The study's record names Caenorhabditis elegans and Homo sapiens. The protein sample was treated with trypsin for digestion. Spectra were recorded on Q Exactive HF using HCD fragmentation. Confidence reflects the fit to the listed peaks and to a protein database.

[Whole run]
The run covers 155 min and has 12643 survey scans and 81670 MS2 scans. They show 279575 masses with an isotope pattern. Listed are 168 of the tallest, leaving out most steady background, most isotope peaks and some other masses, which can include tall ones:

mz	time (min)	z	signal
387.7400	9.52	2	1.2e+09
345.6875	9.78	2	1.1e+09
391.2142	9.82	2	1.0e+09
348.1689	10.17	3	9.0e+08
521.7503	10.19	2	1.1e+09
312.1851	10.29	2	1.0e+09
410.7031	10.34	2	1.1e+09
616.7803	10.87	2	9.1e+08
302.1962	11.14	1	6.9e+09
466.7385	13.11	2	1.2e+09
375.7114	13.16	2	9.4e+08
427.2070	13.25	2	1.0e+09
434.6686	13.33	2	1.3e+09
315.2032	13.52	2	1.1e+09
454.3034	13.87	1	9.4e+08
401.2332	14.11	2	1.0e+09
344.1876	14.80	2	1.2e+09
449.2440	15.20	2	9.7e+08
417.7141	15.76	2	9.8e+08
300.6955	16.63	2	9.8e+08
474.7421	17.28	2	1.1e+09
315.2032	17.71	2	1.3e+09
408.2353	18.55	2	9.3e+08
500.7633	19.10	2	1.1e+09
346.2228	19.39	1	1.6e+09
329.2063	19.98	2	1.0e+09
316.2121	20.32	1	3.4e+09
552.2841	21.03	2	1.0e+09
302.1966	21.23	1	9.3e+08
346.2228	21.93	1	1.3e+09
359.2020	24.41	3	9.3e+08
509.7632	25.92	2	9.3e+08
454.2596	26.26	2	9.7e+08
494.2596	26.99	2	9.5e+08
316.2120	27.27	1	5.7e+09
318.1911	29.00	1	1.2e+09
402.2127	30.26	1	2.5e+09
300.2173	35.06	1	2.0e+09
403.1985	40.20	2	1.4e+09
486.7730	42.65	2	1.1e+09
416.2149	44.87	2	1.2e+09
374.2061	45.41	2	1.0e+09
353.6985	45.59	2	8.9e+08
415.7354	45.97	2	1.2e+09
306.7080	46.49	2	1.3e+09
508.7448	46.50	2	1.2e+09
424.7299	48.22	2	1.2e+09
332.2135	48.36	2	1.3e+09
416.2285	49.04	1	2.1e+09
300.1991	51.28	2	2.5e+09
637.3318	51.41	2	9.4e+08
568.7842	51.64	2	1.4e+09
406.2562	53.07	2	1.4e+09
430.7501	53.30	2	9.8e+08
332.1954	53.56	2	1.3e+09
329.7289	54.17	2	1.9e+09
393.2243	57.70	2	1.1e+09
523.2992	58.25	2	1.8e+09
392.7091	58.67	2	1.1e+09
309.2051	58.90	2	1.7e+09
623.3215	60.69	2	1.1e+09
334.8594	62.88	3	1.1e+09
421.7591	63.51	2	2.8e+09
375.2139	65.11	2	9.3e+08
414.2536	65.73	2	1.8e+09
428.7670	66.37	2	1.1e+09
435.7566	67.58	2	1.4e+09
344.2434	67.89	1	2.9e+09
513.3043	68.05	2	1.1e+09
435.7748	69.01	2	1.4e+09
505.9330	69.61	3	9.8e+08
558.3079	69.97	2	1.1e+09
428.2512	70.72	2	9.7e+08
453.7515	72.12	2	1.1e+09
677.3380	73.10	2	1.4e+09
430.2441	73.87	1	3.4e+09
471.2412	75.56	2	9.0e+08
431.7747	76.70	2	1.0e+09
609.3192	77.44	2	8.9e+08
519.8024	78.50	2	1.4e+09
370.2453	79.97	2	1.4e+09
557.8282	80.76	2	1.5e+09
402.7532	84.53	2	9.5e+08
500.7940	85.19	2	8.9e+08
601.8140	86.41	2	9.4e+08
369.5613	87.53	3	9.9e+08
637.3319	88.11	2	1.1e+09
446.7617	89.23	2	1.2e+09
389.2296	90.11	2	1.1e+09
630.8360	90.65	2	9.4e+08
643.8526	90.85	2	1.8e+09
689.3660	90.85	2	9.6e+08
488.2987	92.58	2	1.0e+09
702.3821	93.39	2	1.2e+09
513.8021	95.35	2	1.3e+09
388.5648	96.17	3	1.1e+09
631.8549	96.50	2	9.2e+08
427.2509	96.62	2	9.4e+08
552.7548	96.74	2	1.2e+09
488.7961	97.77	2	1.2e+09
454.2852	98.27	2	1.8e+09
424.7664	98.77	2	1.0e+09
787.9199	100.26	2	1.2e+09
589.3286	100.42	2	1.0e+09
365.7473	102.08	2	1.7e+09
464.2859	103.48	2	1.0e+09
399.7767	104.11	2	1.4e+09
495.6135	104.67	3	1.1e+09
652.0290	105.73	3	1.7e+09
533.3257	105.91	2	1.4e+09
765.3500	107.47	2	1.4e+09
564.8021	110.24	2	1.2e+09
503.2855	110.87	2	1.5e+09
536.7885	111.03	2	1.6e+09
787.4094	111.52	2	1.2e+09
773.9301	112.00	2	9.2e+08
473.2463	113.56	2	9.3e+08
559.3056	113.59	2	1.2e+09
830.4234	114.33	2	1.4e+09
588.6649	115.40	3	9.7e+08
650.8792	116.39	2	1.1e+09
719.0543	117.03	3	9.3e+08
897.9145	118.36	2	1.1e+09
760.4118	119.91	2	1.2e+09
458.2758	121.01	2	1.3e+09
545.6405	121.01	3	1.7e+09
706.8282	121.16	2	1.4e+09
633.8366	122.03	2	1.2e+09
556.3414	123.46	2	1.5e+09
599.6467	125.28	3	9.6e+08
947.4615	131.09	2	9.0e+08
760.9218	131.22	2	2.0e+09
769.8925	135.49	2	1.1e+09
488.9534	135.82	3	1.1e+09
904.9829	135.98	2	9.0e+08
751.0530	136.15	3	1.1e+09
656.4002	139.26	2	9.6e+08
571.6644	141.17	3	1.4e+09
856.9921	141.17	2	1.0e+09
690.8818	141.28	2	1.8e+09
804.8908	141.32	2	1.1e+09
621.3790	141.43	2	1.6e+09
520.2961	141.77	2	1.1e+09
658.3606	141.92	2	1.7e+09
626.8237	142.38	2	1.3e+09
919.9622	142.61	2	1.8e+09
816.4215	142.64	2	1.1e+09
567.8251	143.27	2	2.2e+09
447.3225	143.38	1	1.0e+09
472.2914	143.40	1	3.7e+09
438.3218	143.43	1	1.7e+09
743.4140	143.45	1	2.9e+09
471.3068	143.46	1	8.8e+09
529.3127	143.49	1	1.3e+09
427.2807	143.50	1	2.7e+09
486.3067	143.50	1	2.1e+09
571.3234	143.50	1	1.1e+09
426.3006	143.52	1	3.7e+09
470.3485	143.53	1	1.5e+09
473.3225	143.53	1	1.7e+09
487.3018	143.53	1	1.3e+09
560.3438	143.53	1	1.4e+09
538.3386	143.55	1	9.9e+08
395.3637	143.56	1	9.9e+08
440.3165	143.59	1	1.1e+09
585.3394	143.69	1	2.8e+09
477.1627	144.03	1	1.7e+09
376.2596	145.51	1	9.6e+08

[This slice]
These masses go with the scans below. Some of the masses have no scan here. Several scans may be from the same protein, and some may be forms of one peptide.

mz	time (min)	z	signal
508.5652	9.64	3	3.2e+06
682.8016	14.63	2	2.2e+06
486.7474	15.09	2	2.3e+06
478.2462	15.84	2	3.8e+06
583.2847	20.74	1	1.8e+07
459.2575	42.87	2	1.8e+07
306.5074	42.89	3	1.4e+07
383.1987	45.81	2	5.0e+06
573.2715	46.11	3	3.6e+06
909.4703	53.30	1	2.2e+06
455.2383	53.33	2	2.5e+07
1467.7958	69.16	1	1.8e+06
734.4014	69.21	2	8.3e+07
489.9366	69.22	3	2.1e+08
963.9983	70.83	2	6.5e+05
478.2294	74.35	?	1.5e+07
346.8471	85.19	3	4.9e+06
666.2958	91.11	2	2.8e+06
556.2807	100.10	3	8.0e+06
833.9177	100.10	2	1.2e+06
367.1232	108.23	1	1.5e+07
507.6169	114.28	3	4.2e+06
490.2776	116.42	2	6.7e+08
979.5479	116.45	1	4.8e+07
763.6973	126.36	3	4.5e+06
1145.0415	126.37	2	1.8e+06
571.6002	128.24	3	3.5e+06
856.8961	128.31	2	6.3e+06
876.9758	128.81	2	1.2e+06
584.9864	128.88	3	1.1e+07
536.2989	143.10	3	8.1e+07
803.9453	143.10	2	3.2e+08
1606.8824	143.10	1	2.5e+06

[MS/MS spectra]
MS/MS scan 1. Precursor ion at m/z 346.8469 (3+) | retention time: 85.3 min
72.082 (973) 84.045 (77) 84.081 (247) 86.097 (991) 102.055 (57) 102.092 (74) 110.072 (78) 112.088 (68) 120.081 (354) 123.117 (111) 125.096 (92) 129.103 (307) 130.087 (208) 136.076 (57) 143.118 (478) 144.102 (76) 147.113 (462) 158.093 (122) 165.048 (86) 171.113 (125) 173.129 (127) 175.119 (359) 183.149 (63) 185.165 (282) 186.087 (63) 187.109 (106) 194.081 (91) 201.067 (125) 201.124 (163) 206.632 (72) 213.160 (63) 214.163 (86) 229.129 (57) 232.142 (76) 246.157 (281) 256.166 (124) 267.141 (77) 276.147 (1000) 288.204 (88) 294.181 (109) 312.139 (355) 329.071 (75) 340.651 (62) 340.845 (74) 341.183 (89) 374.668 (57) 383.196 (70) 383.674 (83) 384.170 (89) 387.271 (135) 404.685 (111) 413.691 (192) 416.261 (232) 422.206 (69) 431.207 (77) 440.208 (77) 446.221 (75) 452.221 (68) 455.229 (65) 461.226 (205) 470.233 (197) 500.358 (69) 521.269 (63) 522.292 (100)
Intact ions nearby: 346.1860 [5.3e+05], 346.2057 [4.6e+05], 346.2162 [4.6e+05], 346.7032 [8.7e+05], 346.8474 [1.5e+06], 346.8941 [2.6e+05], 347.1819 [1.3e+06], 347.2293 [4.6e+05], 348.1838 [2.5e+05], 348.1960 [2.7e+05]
Plausible peptides:
  VGYSESGAIR (confidence 40%)
Marked peaks: 72.082 [immonium V], 84.045 [immonium E-18], 86.097 [immonium L/I], 102.055 [immonium E], 112.088 [immonium R-17], 129.103 [a_2], 136.076 [immonium Y], 158.093 [y_1-17], 175.119 [y_1], 288.204 [y_2], 340.845 [precursor-18^3], 341.183 [precursor-18^3 M+1], 416.261 [y_4], 461.226 [y_9-18^2], 470.233 [y_9^2]

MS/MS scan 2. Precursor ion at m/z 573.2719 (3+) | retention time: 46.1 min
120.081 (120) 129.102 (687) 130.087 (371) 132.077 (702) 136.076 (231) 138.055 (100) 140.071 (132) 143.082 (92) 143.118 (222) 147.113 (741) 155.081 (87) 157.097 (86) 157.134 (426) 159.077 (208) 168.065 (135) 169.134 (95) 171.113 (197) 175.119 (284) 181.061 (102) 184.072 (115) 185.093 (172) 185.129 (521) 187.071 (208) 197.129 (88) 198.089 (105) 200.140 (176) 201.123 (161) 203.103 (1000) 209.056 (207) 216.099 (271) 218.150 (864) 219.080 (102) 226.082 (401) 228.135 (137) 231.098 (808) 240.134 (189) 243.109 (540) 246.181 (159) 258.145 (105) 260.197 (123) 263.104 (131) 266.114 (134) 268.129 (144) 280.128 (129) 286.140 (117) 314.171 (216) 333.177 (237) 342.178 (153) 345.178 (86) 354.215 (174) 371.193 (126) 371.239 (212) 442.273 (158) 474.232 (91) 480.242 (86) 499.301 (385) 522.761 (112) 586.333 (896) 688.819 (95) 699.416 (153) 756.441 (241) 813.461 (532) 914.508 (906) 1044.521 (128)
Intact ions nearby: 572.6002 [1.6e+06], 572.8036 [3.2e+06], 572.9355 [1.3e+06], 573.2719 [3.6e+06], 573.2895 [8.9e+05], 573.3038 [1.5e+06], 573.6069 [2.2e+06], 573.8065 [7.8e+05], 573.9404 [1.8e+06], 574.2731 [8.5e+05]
Plausible peptides:
  NQVAM(ox)NPH(ox)NTVFDAK (confidence 50%)
  NQVAM(ox)NP(ox)HNTVFDAK (confidence 25%)
The fragments leave the site open.
Marked peaks, taking the likeliest candidate: 120.081 [immonium F], 129.102 [y_1-18], 130.087 [y_1-17], 147.113 [y_1], 200.140 [y_2-18], 201.123 [y_2-17], 218.150 [y_2], 226.082 [b_2-17], 243.109 [b_2], 333.177 [y_3], 342.178 [b_3], 474.232 [y_8^2], 480.242 [y_4], 522.761 [y_9^2], 688.819 [y_12^2], 1044.521 [y_9]

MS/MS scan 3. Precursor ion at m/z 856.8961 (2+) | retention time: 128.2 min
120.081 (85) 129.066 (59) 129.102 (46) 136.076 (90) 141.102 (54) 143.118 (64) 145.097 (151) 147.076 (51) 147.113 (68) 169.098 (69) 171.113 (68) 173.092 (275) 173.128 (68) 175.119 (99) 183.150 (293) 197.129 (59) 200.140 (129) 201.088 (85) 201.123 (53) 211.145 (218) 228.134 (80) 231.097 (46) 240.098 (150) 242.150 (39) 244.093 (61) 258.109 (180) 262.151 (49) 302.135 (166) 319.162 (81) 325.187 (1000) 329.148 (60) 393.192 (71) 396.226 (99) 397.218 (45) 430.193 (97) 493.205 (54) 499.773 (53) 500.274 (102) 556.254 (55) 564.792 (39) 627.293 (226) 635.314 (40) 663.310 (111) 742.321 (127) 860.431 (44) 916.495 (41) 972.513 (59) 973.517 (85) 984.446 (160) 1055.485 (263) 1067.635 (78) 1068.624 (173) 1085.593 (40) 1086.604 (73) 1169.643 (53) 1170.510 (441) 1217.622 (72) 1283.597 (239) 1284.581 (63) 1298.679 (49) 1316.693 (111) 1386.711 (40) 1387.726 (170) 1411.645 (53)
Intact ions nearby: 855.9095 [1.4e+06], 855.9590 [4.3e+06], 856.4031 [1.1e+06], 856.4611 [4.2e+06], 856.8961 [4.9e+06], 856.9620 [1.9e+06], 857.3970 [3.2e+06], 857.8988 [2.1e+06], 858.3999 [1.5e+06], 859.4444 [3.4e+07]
Plausible peptides:
  TAEQLDAELDAYMSR (confidence 99%)
Marked peaks: 136.076 [immonium Y], 145.097 [a_2], 173.092 [b_2], 175.119 [y_1], 262.151 [y_2], 302.135 [b_3], 329.148 [internal AEQ], 393.192 [y_3], 430.193 [b_4], 556.254 [y_4], 627.293 [y_5], 742.321 [y_6], 984.446 [y_8], 1055.485 [y_9], 1170.510 [y_10], 1283.597 [y_11], 1411.645 [y_12]

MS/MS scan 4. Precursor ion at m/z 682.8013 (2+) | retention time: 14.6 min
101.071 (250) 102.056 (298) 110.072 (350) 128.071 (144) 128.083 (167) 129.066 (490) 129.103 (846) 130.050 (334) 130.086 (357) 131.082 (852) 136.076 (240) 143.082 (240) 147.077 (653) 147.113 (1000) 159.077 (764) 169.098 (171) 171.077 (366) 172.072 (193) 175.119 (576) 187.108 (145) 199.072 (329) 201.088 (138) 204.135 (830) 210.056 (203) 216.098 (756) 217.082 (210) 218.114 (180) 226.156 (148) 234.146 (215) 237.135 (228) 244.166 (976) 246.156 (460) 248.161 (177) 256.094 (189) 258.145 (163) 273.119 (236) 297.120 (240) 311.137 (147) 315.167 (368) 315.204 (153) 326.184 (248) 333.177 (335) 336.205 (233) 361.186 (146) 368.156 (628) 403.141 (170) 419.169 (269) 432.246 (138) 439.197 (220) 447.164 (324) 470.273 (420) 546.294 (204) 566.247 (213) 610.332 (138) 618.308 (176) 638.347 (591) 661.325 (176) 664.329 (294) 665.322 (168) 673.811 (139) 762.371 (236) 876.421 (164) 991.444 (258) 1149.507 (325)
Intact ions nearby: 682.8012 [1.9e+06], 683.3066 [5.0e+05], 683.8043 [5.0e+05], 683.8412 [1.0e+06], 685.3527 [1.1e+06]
Plausible peptides:
  TNGTDNTDNVEGK (confidence 99%)
Marked peaks: 102.056 [immonium E], 129.103 [y_1-18], 130.086 [y_1-17], 147.113 [y_1], 187.108 [y_2-17], 199.072 [b_2-17], 204.135 [y_2], 216.098 [b_2], 256.094 [b_3-17], 273.119 [b_3], 315.167 [y_3-18], 333.177 [y_3], 432.246 [y_4], 546.294 [y_5], 566.247 [y_11-18^2], 661.325 [y_6], 762.371 [y_7], 876.421 [y_8], 991.444 [y_9], 1149.507 [y_11]

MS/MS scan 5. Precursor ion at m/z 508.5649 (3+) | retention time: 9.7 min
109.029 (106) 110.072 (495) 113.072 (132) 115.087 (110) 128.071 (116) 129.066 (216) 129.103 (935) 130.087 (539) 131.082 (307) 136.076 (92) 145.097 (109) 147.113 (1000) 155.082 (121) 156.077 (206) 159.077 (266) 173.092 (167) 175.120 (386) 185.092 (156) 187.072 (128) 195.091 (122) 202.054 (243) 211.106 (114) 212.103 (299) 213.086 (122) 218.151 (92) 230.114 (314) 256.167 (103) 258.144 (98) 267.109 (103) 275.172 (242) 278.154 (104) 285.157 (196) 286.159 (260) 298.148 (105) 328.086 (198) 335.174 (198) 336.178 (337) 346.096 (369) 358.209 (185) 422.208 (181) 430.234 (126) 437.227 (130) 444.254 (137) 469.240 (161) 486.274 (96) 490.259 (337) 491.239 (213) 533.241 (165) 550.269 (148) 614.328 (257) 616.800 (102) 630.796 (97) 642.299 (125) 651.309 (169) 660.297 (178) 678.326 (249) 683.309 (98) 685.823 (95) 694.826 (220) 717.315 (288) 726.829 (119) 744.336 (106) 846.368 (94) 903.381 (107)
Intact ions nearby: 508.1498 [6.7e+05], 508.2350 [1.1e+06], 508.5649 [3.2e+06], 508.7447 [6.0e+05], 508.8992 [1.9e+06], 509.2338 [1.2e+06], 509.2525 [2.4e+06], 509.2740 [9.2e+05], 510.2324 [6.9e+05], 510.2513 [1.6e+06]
Plausible peptides:
  ASTREDGEGAQM(ox)GAK (confidence 99%)
Marked peaks: 129.103 [y_1-18], 130.087 [y_1-17], 131.082 [a_2], 147.113 [y_1], 159.077 [b_2], 218.151 [y_2], 258.144 [y_3-17], 275.172 [y_3], 358.209 [y_4-64], 422.208 [y_4], 533.241 [y_5-17], 550.269 [y_5], 614.328 [y_7-64], 651.309 [y_13-64^2], 660.297 [b_6], 678.326 [y_7], 683.309 [y_13^2], 694.826 [y_14-64^2], 717.315 [b_7], 726.829 [y_14^2], 846.368 [b_8], 903.381 [b_9]

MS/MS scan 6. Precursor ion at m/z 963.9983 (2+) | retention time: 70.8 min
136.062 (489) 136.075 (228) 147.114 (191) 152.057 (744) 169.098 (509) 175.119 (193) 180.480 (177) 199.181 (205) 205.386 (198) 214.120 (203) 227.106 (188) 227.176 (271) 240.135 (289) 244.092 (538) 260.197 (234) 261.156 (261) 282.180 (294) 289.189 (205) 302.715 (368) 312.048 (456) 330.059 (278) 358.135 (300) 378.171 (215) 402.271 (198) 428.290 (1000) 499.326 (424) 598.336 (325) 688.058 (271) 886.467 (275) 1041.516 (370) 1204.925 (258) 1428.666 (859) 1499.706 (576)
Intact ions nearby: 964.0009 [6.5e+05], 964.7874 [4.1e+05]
Plausible peptides:
  NREVVAVTGDGTNDAPALK (confidence 90%)
Marked peaks: 147.114 [y_1], 240.135 [internal APA], 260.197 [y_2], 282.180 [internal PAL], 428.290 [y_4], 499.326 [y_5], 598.336 [b_5], 886.467 [y_9], 1041.516 [b_10], 1428.666 [b_14], 1499.706 [b_15]

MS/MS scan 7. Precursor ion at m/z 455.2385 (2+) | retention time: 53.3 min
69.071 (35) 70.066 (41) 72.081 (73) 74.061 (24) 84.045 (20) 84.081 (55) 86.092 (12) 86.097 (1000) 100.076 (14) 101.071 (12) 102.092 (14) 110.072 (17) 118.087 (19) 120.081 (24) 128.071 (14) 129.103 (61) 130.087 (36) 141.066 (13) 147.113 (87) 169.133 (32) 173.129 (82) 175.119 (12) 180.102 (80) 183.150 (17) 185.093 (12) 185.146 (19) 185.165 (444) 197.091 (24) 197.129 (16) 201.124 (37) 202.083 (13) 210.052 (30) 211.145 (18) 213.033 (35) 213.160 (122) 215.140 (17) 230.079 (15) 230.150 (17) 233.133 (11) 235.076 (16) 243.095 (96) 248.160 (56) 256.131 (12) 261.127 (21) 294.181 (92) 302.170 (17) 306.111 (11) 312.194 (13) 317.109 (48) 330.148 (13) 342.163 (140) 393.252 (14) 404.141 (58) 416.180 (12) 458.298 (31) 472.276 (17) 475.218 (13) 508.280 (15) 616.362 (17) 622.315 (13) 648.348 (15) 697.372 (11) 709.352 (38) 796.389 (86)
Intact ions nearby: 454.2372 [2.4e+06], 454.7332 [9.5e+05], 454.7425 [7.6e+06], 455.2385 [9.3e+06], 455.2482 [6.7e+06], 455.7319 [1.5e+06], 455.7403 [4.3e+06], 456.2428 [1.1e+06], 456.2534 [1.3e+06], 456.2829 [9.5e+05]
Plausible peptides:
  ISSNDVFK (confidence 95%)
Marked peaks: 72.081 [immonium V], 84.081 [immonium K-17], 86.097 [immonium L/I], 120.081 [immonium F], 129.103 [y_1-18], 130.087 [y_1-17], 147.113 [y_1], 173.129 [a_2], 201.124 [b_2], 202.083 [internal SN], 230.079 [internal ND], 294.181 [y_2], 317.109 [internal SND], 393.252 [y_3], 404.141 [internal SSND], 416.180 [internal SNDV], 508.280 [y_4], 622.315 [y_5], 709.352 [y_6], 796.389 [y_7]

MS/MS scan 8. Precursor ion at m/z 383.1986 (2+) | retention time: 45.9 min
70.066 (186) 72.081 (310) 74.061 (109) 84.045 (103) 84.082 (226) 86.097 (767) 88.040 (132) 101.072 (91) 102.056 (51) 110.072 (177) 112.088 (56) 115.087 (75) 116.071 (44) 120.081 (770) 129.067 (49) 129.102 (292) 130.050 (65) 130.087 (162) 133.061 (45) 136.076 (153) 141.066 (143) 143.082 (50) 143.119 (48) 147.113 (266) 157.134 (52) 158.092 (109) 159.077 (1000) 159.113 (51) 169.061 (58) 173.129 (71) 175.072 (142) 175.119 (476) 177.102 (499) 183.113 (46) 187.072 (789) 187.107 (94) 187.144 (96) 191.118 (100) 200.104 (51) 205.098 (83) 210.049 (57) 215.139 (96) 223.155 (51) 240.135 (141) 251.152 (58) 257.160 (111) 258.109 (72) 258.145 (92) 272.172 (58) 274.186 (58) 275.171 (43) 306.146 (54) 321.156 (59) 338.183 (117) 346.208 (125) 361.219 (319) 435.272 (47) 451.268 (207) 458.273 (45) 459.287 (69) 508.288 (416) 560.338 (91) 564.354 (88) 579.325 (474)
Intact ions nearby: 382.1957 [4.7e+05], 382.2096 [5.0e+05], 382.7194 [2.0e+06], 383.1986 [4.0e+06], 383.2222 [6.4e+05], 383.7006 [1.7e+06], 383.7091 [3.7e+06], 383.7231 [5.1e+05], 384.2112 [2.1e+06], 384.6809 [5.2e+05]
Plausible peptides:
  DAAFSVR (confidence 80%)
Marked peaks: 72.081 [immonium V], 88.040 [a_1], 112.088 [immonium R-17], 115.087 [internal AA-28], 120.081 [immonium F], 143.082 [internal AA], 158.092 [y_1-17], 159.077 [a_2], 159.113 [internal SV-28], 169.061 [b_2-18], 175.119 [y_1], 187.072 [b_2], 187.107 [internal SV], 257.160 [y_2-17], 258.109 [b_3], 274.186 [y_2], 306.146 [internal AFS], 361.219 [y_3], 508.288 [y_4], 579.325 [y_5]

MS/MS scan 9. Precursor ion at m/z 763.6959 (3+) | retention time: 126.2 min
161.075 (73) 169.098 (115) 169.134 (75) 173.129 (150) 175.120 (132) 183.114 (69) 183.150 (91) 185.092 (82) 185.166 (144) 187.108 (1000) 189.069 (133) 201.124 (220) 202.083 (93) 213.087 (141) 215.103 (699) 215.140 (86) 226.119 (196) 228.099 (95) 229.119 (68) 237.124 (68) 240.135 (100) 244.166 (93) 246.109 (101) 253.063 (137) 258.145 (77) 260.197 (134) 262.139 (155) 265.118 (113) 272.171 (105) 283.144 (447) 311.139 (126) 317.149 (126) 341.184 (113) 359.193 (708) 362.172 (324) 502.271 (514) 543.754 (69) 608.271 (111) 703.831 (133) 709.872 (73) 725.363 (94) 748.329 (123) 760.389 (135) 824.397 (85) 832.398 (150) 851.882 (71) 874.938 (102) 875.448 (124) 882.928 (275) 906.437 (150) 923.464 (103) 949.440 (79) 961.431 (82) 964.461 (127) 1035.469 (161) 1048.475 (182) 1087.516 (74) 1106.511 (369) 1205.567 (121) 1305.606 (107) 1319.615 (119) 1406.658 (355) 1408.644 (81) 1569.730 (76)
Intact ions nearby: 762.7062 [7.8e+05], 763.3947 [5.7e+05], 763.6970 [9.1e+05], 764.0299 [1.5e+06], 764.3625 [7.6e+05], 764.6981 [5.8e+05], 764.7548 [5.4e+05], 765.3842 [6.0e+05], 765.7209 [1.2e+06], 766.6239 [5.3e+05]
Plausible peptides:
  DVFYTGSISNVAEFREDPDK (confidence 99%)
Marked peaks: 173.129 [internal SI-28], 183.114 [internal SI-18], 185.092 [internal DP-28], 187.108 [a_2], 201.124 [internal SI], 202.083 [internal SN], 213.087 [internal DP], 215.103 [b_2], 228.099 [internal TGS-18], 237.124 [internal YT-28], 240.135 [internal GSI-18], 246.109 [internal TGS], 258.145 [internal GSI], 262.139 [y_2], 265.118 [internal YT], 283.144 [internal FY-28], 311.139 [internal FY], 341.184 [y_3-18], 359.193 [y_3], 362.172 [b_3], 608.271 [b_5-18], 703.831 [y_12^2], 832.398 [y_15^2], 882.928 [y_16^2], 906.437 [y_7], 964.461 [y_17^2], 1035.469 [y_8], 1087.516 [y_19^2], 1106.511 [y_9], 1205.567 [y_10], 1319.615 [y_11], 1406.658 [y_12]

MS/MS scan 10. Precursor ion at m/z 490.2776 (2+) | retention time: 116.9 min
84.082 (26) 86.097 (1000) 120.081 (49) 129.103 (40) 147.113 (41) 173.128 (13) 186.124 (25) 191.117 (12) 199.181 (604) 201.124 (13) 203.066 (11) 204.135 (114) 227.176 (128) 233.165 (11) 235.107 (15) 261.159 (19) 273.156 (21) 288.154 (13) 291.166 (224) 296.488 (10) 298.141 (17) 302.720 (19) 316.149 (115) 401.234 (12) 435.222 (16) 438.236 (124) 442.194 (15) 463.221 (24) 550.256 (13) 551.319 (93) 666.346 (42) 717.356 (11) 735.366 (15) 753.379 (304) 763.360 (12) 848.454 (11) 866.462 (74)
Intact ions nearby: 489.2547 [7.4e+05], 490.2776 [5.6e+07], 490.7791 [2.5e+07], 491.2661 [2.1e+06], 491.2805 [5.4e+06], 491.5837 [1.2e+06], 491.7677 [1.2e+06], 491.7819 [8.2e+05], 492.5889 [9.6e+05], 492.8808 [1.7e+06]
Plausible peptides:
  LLSDLFSGK (confidence 99%)
Marked peaks: 84.082 [immonium K-17], 86.097 [immonium L/I], 120.081 [immonium F], 129.103 [y_1-18], 147.113 [y_1], 173.128 [internal LS-28], 186.124 [y_2-18], 199.181 [a_2], 201.124 [internal LS], 203.066 [internal SD], 204.135 [y_2], 227.176 [b_2], 233.165 [internal LF-28], 235.107 [internal FS], 261.159 [internal LF], 273.156 [y_3-18], 291.166 [y_3], 298.141 [internal LSD-18], 316.149 [internal LSD], 438.236 [y_4], 463.221 [internal SDLF], 551.319 [y_5], 666.346 [y_6], 735.366 [y_7-18], 753.379 [y_7], 848.454 [y_8-18], 866.462 [y_8]

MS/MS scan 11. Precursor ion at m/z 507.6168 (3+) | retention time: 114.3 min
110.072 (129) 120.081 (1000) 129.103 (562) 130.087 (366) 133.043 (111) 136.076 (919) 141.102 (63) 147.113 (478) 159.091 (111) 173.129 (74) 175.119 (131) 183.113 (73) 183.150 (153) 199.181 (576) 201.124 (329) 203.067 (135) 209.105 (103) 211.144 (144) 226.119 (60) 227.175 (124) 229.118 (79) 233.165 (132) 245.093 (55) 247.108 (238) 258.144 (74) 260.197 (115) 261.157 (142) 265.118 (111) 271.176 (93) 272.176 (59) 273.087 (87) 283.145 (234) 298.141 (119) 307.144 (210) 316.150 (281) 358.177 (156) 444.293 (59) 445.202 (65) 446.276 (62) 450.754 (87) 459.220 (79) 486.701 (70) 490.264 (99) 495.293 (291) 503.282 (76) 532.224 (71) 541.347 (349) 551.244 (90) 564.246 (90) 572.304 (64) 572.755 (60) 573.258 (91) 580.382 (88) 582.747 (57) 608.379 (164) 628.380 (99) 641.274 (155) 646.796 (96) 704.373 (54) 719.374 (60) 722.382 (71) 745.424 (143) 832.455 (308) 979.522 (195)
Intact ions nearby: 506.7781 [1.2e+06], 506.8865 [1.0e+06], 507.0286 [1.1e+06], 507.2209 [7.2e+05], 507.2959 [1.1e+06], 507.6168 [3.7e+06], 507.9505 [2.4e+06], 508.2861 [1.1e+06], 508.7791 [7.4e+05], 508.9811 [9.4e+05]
Against scan 10, this peptide measures about 541.29 Da heavier. Recurring here: scan 10's b_2 and y_1. Shifted by that mass: scan 10's y_2 to 745.424 (y_6 here), y_3 to 832.455 (y_7 here), y_4 to 979.522 (y_8 here).
Plausible peptides:
  LLSDLFSGK(cam)ELNK (confidence 75%)
Marked peaks: 120.081 [immonium F], 129.103 [y_1-18], 130.087 [y_1-17], 147.113 [y_1], 199.181 [a_2], 227.175 [b_2], 261.157 [y_2], 298.141 [internal LSD-18], 316.150 [internal LSD], 459.220 [internal SGK(cam)E], 490.264 [y_8^2], 503.282 [y_4], 704.373 [y_12^2], 745.424 [y_6], 832.455 [y_7], 979.522 [y_8]

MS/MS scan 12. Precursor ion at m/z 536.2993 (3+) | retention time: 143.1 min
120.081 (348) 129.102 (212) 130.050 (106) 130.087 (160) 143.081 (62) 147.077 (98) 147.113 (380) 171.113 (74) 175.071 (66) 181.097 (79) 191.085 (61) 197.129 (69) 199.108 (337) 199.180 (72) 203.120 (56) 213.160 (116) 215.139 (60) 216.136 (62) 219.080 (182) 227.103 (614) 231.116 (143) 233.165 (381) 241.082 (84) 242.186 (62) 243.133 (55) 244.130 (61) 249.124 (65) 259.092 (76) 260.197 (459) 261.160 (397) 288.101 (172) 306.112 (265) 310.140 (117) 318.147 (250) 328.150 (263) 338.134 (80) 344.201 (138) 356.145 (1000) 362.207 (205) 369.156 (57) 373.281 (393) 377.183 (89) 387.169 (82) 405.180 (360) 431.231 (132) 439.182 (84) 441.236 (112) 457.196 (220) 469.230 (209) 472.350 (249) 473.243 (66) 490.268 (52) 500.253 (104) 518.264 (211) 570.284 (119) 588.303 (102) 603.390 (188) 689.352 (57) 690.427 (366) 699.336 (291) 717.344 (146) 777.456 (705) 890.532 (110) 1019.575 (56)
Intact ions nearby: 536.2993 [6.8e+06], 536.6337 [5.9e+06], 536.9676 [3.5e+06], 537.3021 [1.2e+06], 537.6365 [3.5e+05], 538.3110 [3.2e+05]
Plausible peptides:
  IFTPEEISSMVLLK (confidence 99%)
Marked peaks: 120.081 [immonium F], 129.102 [y_1-18], 130.087 [y_1-17], 147.077 [internal SS-28], 147.113 [y_1], 171.113 [internal TP-28], 175.071 [internal SS], 181.097 [internal TP-18], 191.085 [internal SM-28], 199.108 [internal TP], 203.120 [internal MV-28], 213.160 [internal VL], 215.139 [internal EI-28], 219.080 [internal SM], 227.103 [internal PE], 231.116 [internal MV], 233.165 [a_2], 241.082 [internal EE-18], 242.186 [y_2-18], 243.133 [internal EI], 249.124 [internal FT], 259.092 [internal EE], 260.197 [y_2], 261.160 [b_2], 288.101 [internal SSM-18], 306.112 [internal SSM], 310.140 [internal TPE-18], 318.147 [internal SMV], 328.150 [internal TPE], 338.134 [internal PEE-18], 344.201 [b_3-18], 356.145 [internal PEE], 362.207 [b_3], 373.281 [y_3], 405.180 [internal SSMV], 431.231 [internal SMVL], 457.196 [internal TPEE], 469.230 [internal PEEI], 472.350 [y_4], 588.303 [b_5], 603.390 [y_5], 689.352 [a_6], 690.427 [y_6], 699.336 [b_6-18], 717.344 [b_6], 777.456 [y_7], 890.532 [y_8], 1019.575 [y_9]

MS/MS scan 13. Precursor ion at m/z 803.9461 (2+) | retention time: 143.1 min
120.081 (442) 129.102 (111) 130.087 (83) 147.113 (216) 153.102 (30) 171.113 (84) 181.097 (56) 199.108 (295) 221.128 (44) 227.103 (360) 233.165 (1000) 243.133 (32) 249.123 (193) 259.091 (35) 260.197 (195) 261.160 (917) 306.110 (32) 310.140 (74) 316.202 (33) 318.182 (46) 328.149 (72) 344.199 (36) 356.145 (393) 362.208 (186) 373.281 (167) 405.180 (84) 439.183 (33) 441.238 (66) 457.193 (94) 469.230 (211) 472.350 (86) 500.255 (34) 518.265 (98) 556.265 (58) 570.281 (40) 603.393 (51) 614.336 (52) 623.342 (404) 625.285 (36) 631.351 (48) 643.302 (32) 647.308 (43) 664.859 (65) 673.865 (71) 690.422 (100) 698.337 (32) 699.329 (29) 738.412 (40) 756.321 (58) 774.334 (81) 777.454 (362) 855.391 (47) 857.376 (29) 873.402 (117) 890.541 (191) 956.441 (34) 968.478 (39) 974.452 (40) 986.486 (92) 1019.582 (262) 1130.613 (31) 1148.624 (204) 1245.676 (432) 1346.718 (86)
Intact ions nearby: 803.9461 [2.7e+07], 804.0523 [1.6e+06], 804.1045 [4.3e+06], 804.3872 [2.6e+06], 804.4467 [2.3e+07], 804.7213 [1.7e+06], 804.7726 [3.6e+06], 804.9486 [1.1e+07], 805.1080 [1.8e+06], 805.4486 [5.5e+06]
The same neutral mass as scan 12, at another charge and at about the same time. Recurring here: that scan's y_2, y_3, y_4, y_5, y_6, y_7, y_8 and y_9.
Plausible peptides:
  IFTPEEISSMVLLK (confidence 99%)
Marked peaks: 120.081 [immonium F], 129.102 [y_1-18], 130.087 [y_1-17], 147.113 [y_1], 171.113 [internal TP-28], 181.097 [internal TP-18], 199.108 [internal TP], 221.128 [internal FT-28], 227.103 [internal PE], 233.165 [a_2], 243.133 [internal EI], 249.123 [internal FT], 259.091 [internal EE], 260.197 [y_2], 261.160 [b_2], 306.110 [internal SSM], 310.140 [internal TPE-18], 328.149 [internal TPE], 344.199 [b_3-18], 356.145 [internal PEE], 362.208 [b_3], 373.281 [y_3], 405.180 [internal SSMV], 457.193 [internal TPEE], 469.230 [internal PEEI], 472.350 [y_4], 556.265 [internal PEEIS], 603.393 [y_5], 614.336 [y_11-18^2], 623.342 [y_11^2], 664.859 [y_12-18^2], 673.865 [y_12^2], 690.422 [y_6], 699.329 [b_6-18], 777.454 [y_7], 890.541 [y_8], 986.486 [b_9-18], 1019.582 [y_9], 1130.613 [y_10-18], 1148.624 [y_10], 1245.676 [y_11], 1346.718 [y_12]

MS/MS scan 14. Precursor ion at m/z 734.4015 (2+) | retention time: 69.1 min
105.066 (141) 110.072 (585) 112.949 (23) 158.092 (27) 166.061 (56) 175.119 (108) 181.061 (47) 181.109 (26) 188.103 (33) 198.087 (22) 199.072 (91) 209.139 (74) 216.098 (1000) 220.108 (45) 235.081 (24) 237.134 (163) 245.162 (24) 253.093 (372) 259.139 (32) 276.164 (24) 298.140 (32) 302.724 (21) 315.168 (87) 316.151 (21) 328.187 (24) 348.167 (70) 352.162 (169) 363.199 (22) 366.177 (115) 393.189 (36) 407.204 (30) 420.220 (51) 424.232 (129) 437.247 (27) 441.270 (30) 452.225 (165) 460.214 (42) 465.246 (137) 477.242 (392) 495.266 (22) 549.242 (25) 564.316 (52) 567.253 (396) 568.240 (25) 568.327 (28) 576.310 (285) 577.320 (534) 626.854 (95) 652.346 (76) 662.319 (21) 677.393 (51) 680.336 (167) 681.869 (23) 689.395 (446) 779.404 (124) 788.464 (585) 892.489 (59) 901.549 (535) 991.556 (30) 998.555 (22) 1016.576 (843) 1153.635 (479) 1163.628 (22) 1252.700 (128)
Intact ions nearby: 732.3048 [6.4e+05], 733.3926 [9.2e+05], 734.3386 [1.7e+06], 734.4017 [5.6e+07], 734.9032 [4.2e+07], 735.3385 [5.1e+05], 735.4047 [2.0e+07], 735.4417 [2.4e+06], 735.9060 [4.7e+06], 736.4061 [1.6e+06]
Plausible peptides:
  SQVHDIVLVGGSTR (confidence 99%)
Marked peaks: 110.072 [immonium H], 158.092 [y_1-17], 175.119 [y_1], 188.103 [a_2], 198.087 [b_2-18], 199.072 [b_2-17], 209.139 [internal VH-28], 216.098 [b_2], 237.134 [internal VH], 253.093 [internal HD], 259.139 [y_2-17], 276.164 [y_2], 298.140 [b_3-17], 315.168 [b_3], 328.187 [internal DIV], 352.162 [internal VHD], 363.199 [y_3], 366.177 [internal HDI], 420.220 [y_4], 424.232 [a_4], 441.270 [internal DIVL], 452.225 [b_4], 460.214 [y_5-17], 465.246 [internal VHDI], 477.242 [y_5], 549.242 [b_5-18], 567.253 [b_5], 576.310 [y_6], 577.320 [y_11^2], 626.854 [y_12^2], 652.346 [a_6], 680.336 [b_6], 689.395 [y_7], 779.404 [b_7], 788.464 [y_8], 892.489 [b_8], 901.549 [y_9], 991.556 [b_9], 998.555 [y_10-18], 1016.576 [y_10], 1153.635 [y_11], 1252.700 [y_12]

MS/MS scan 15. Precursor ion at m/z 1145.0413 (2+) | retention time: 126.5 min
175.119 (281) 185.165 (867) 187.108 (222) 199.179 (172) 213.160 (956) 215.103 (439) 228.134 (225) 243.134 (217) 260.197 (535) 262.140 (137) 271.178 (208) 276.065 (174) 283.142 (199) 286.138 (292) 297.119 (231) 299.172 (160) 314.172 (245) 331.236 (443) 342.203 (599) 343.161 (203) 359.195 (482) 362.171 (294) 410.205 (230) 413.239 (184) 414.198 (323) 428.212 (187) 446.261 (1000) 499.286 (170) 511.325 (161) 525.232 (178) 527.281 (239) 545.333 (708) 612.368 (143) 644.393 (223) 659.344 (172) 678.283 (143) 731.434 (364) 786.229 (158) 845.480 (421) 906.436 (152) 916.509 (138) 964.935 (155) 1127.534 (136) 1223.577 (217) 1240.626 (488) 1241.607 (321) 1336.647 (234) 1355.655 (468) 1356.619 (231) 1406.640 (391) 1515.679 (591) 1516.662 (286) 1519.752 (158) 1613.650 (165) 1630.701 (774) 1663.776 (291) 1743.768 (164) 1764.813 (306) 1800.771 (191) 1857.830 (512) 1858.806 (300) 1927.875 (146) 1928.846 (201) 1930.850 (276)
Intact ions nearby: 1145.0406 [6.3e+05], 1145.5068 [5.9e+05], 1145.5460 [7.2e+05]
The same neutral mass as scan 9, at another charge and at about the same time. Shared peaks include that scan's b_2, b_3, y_2, y_3, y_7 and y_12.
Plausible peptides:
  DVFYTGSISNVAEFREDPDK (confidence 90%)
Marked peaks: 187.108 [a_2], 215.103 [b_2], 262.140 [y_2], 359.195 [y_3], 362.171 [b_3], 525.232 [b_4], 906.436 [y_7], 1406.640 [y_12], 1519.752 [y_13], 1663.776 [y_15], 1764.813 [y_16], 1927.875 [y_17], 1930.850 [b_17]

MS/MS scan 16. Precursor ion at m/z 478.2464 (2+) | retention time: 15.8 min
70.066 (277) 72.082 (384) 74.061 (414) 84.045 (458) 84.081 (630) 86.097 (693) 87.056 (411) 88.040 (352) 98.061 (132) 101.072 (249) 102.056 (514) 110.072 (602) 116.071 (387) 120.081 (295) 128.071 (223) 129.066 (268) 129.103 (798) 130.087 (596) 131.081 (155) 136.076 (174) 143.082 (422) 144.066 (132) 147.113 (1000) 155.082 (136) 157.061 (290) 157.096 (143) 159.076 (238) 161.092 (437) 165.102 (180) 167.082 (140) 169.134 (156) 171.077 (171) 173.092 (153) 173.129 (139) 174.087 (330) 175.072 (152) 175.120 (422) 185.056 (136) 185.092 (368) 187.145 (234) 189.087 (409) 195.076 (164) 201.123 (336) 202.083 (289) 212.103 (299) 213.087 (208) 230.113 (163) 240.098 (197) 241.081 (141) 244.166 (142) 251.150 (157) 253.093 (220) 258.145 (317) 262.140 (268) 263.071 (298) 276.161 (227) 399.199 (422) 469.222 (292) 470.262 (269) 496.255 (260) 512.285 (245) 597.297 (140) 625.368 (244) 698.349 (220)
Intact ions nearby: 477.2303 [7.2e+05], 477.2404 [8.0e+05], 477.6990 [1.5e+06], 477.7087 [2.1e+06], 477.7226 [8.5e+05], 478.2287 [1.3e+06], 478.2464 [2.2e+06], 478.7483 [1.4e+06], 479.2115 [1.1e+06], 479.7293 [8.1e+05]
Plausible peptides:
  NSEILHDK (confidence 99%)
Marked peaks: 84.045 [immonium E-18], 84.081 [immonium K-17], 86.097 [immonium L/I], 87.056 [a_1], 88.040 [immonium D], 102.056 [immonium E], 110.072 [immonium H], 129.103 [y_1-18], 130.087 [y_1-17], 147.113 [y_1], 174.087 [a_2], 185.056 [b_2-17], 202.083 [b_2], 262.140 [y_2], 399.199 [y_3], 512.285 [y_4], 625.368 [y_5]

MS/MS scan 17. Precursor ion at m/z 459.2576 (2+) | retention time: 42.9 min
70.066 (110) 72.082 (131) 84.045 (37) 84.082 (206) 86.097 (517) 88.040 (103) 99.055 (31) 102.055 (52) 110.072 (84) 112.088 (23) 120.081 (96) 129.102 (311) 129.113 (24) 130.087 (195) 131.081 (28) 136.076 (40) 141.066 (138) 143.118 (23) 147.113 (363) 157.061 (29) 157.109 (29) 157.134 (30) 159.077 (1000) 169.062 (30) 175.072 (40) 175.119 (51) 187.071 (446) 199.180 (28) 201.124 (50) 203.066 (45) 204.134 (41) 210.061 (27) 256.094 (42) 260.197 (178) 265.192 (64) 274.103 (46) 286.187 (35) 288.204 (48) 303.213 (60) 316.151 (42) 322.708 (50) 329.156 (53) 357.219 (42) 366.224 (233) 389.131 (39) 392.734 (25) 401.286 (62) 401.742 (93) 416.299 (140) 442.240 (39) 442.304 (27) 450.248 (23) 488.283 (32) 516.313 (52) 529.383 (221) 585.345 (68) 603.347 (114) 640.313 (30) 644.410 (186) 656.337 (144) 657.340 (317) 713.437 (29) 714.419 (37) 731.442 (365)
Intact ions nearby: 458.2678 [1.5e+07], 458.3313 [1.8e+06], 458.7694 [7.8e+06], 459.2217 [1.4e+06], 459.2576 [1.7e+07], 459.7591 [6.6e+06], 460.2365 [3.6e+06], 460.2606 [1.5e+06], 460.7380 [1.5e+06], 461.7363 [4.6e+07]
Plausible peptides:
  GESDLIRK (confidence 99%)
Marked peaks: 84.045 [immonium E-18], 84.082 [immonium K-17], 86.097 [immonium L/I], 88.040 [immonium D], 102.055 [immonium E], 112.088 [immonium R-17], 129.102 [y_1-18], 129.113 [immonium R], 130.087 [y_1-17], 147.113 [y_1], 159.077 [a_2], 169.062 [b_2-18], 175.072 [internal SD-28], 187.071 [b_2], 203.066 [internal SD], 256.094 [b_3-18], 265.192 [y_4^2], 274.103 [b_3], 286.187 [y_2-17], 303.213 [y_2], 316.151 [internal SDL], 322.708 [y_5^2], 357.219 [y_6-18^2], 366.224 [y_6^2], 389.131 [b_4], 416.299 [y_3], 450.248 [precursor-18^2], 529.383 [y_4], 644.410 [y_5], 713.437 [y_6-18], 714.419 [y_6-17], 731.442 [y_6]

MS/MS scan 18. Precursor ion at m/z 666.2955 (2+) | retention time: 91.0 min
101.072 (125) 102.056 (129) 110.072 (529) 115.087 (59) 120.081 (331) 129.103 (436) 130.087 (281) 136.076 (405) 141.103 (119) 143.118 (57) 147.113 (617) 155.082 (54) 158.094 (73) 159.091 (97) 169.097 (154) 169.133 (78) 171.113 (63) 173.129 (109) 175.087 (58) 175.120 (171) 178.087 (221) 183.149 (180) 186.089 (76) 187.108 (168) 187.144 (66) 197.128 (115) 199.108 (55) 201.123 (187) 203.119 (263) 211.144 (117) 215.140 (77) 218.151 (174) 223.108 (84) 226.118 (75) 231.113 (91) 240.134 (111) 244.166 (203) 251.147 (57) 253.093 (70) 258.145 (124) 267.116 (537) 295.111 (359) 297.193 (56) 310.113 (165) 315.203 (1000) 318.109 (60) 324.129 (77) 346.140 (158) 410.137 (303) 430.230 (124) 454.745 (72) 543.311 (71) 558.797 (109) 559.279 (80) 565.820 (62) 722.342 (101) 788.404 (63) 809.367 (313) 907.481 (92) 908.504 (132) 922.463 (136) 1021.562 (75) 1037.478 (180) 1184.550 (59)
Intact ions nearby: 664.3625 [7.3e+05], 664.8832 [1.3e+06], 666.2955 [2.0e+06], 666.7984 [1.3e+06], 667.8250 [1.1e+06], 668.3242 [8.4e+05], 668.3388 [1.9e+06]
Plausible peptides:
  M(ox)FDISYEDPAK (confidence 99%)
Marked peaks: 102.056 [immonium E], 120.081 [immonium F], 129.103 [y_1-18], 130.087 [y_1-17], 136.076 [immonium Y], 141.103 [internal PA-28], 147.113 [y_1], 169.097 [internal PA], 201.123 [y_2-17], 218.151 [y_2], 231.113 [b_2-64], 267.116 [a_2], 295.111 [b_2], 297.193 [y_3-18], 315.203 [y_3], 346.140 [b_3-64], 410.137 [b_3], 430.230 [y_4], 559.279 [y_5], 722.342 [y_6], 809.367 [y_7], 922.463 [y_8], 1037.478 [y_9], 1184.550 [y_10]

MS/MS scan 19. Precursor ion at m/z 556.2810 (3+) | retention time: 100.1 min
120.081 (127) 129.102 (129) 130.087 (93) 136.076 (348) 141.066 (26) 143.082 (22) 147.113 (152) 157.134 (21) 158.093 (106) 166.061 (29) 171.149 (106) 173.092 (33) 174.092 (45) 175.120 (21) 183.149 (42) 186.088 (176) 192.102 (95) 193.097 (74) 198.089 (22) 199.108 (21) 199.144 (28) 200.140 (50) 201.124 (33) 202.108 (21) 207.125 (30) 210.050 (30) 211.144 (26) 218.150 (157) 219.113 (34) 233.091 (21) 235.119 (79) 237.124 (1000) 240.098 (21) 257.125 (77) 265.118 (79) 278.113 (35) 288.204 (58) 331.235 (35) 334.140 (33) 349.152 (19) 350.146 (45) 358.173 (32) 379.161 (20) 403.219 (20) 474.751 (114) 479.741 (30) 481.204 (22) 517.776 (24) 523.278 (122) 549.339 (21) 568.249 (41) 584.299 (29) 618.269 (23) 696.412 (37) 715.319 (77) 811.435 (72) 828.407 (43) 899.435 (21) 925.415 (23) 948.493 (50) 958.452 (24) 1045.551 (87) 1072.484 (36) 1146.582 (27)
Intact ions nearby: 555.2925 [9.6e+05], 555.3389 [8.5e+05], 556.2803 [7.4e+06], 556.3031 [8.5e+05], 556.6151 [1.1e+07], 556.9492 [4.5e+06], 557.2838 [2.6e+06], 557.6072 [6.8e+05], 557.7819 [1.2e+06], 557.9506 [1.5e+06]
Plausible peptides:
  TYNAATPHDFAFIAK (confidence 99%)
Marked peaks: 120.081 [immonium F], 129.102 [y_1-18], 130.087 [y_1-17], 136.076 [immonium Y], 143.082 [internal AA], 147.113 [y_1], 158.093 [internal NA-28], 173.092 [internal AT], 186.088 [internal NA], 199.108 [internal TP], 200.140 [y_2-18], 201.124 [y_2-17], 207.125 [internal PH-28], 218.150 [y_2], 219.113 [internal FA], 235.119 [internal PH], 237.124 [a_2], 257.125 [internal NAA], 265.118 [b_2], 278.113 [internal YN], 331.235 [y_3], 334.140 [internal DFA], 349.152 [internal YNA], 350.146 [internal PHD], 358.173 [internal NAAT], 379.161 [b_3], 474.751 [y_8^2], 523.278 [y_9^2], 549.339 [y_5], 568.249 [internal PHDFA], 696.412 [y_6], 715.319 [internal PHDFAF], 811.435 [y_7], 948.493 [y_8], 1045.551 [y_9]

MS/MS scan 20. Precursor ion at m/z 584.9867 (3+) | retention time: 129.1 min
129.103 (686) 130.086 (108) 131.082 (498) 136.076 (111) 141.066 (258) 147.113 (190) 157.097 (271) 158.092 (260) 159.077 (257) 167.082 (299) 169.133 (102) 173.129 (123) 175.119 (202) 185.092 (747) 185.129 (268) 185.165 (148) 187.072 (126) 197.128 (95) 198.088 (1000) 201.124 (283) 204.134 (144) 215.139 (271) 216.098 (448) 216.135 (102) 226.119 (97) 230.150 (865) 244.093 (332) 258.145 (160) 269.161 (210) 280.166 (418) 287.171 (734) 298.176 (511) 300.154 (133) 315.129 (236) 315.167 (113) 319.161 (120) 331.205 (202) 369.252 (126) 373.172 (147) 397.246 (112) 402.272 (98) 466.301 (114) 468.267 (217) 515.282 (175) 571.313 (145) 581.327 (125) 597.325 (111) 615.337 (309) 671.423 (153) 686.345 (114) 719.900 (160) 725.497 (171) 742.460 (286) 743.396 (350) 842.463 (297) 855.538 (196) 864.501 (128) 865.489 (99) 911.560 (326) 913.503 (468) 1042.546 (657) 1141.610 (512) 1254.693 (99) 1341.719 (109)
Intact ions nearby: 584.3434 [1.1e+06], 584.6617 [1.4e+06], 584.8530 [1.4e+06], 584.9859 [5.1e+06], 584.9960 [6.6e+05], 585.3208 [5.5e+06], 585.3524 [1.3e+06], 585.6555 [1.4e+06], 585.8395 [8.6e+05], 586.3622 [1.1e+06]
Plausible peptides:
  ASGVPSIVEAVQFHGVR (confidence 99%)
Marked peaks: 131.082 [a_2], 141.066 [b_2-18], 158.092 [y_1-17], 159.077 [b_2], 175.119 [y_1], 198.088 [b_3-18], 216.098 [b_3], 280.166 [internal PSI-18], 287.171 [a_4], 298.176 [internal PSI], 300.154 [internal VEA], 315.167 [b_4], 331.205 [y_3], 397.246 [internal VPSI], 468.267 [y_4], 571.313 [y_10^2], 597.325 [internal PSIVEA], 615.337 [y_5], 719.900 [y_13^2], 743.396 [y_6], 842.463 [y_7], 913.503 [y_8], 1042.546 [y_9], 1141.610 [y_10], 1254.693 [y_11], 1341.719 [y_12]

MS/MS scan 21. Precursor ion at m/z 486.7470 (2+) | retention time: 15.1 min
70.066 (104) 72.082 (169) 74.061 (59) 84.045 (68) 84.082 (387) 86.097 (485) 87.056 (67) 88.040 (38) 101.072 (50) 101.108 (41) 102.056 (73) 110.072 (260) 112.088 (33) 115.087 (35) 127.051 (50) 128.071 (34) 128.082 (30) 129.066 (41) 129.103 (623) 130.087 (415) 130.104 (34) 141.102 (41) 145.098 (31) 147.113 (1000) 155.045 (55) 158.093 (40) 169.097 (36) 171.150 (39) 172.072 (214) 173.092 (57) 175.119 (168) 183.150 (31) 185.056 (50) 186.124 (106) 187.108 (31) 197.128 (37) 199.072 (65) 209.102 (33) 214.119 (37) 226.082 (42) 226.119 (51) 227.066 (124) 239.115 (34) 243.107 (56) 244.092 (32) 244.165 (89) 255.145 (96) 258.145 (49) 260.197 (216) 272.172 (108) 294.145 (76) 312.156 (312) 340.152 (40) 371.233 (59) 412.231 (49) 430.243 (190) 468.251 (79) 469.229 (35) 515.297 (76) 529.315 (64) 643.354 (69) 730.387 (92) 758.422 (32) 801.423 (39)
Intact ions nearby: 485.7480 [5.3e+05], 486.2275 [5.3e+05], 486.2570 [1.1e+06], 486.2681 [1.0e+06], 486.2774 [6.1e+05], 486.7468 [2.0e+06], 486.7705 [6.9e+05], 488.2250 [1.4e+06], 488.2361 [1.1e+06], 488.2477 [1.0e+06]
Plausible peptides:
  GNASNVGTPR (confidence 99%)
Marked peaks: 70.066 [immonium P], 72.082 [immonium V], 74.061 [immonium T], 87.056 [immonium N], 112.088 [immonium R-17], 155.045 [b_2-17], 158.093 [y_1-17], 172.072 [b_2], 175.119 [y_1], 226.082 [b_3-17], 243.107 [b_3], 255.145 [y_2-17], 258.145 [internal VGT], 272.172 [y_2], 412.231 [y_4-18], 430.243 [y_4], 529.315 [y_5], 643.354 [y_6], 730.387 [y_7], 801.423 [y_8]

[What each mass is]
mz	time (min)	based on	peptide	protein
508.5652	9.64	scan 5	ASTREDGEGAQM(ox)GAK	pars-1
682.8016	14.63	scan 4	TNGTDNTDNVEGK	mct-6
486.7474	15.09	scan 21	GNASNVGTPR	aly-2
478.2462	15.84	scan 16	NSEILHDK	acl-1
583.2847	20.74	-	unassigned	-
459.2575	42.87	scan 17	GESDLIRK	mca-2
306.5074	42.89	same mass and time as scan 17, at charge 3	GESDLIRK	mca-2
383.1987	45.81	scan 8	DAAFSVR (uncertain)	gop-3, if the peptide is right
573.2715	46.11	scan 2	NQVAM(ox)NPH(ox)NTVFDAK (only a guess)	hsp-1, if the peptide is right
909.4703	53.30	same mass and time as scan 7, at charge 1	ISSNDVFK	oxa-1
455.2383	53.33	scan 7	ISSNDVFK	oxa-1
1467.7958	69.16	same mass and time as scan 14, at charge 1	SQVHDIVLVGGSTR	hsp-1
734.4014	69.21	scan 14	SQVHDIVLVGGSTR	hsp-1
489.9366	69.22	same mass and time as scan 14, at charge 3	SQVHDIVLVGGSTR	hsp-1
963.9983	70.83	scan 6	NREVVAVTGDGTNDAPALK	mca-2
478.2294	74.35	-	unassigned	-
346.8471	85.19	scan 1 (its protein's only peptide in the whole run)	VGYSESGAIR (only a guess)	glb-30, if the peptide is right (rests on one peptide)
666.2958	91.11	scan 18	M(ox)FDISYEDPAK	pars-1
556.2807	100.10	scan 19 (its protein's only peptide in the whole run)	TYNAATPHDFAFIAK	abhd-3.2 (rests on one peptide)
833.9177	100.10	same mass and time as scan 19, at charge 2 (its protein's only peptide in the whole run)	TYNAATPHDFAFIAK	abhd-3.2 (rests on one peptide)
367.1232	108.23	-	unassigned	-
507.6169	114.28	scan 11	LLSDLFSGK(cam)ELNK (uncertain)	hsp-1, if the peptide is right
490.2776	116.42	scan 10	LLSDLFSGK	hsp-1
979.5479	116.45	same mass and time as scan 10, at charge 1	LLSDLFSGK	hsp-1
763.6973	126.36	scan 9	DVFYTGSISNVAEFREDPDK	mct-6
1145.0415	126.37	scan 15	DVFYTGSISNVAEFREDPDK	mct-6
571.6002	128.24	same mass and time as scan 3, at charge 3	TAEQLDAELDAYMSR	aly-2
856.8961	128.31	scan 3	TAEQLDAELDAYMSR	aly-2
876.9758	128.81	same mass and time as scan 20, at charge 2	ASGVPSIVEAVQFHGVR	gop-3
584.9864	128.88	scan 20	ASGVPSIVEAVQFHGVR	gop-3
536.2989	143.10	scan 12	IFTPEEISSMVLLK	hsp-1
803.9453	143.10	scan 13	IFTPEEISSMVLLK	hsp-1
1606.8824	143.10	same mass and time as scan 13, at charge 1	IFTPEEISSMVLLK	hsp-1

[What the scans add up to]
- Scans 3 and 21: 2 peptides of Chromatin target of PRMT1 protein C-terminal domain-containing protein (aly-2, O62183). These scans cover residues 40-49 and 211-225 of its 227 residues.
- Scans 4, 9 and 15: 2 peptides of Major facilitator superfamily (MFS) profile domain-containing protein (mct-6, O17328). These scans cover residues 296-315 and 360-372 of its 594 residues.
- Scans 5 and 18: 2 peptides of proline--tRNA ligase (pars-1, Q22620). These scans cover residues 326-336 and 531-545 of its 581 residues.
- Scans 6 and 17: 2 peptides of Calcium-transporting ATPase (mca-2, O76833). These scans cover residues 217-224 and 749-767 of its 1158 residues.
- Scans 10, 12, 13 and 14: 3 peptides of Heat shock protein hsp-1 (hsp-1, P09446). These scans cover residues 114-127, 330-343 and 350-358 of its 640 residues. Scans 2 and 11 may belong here too.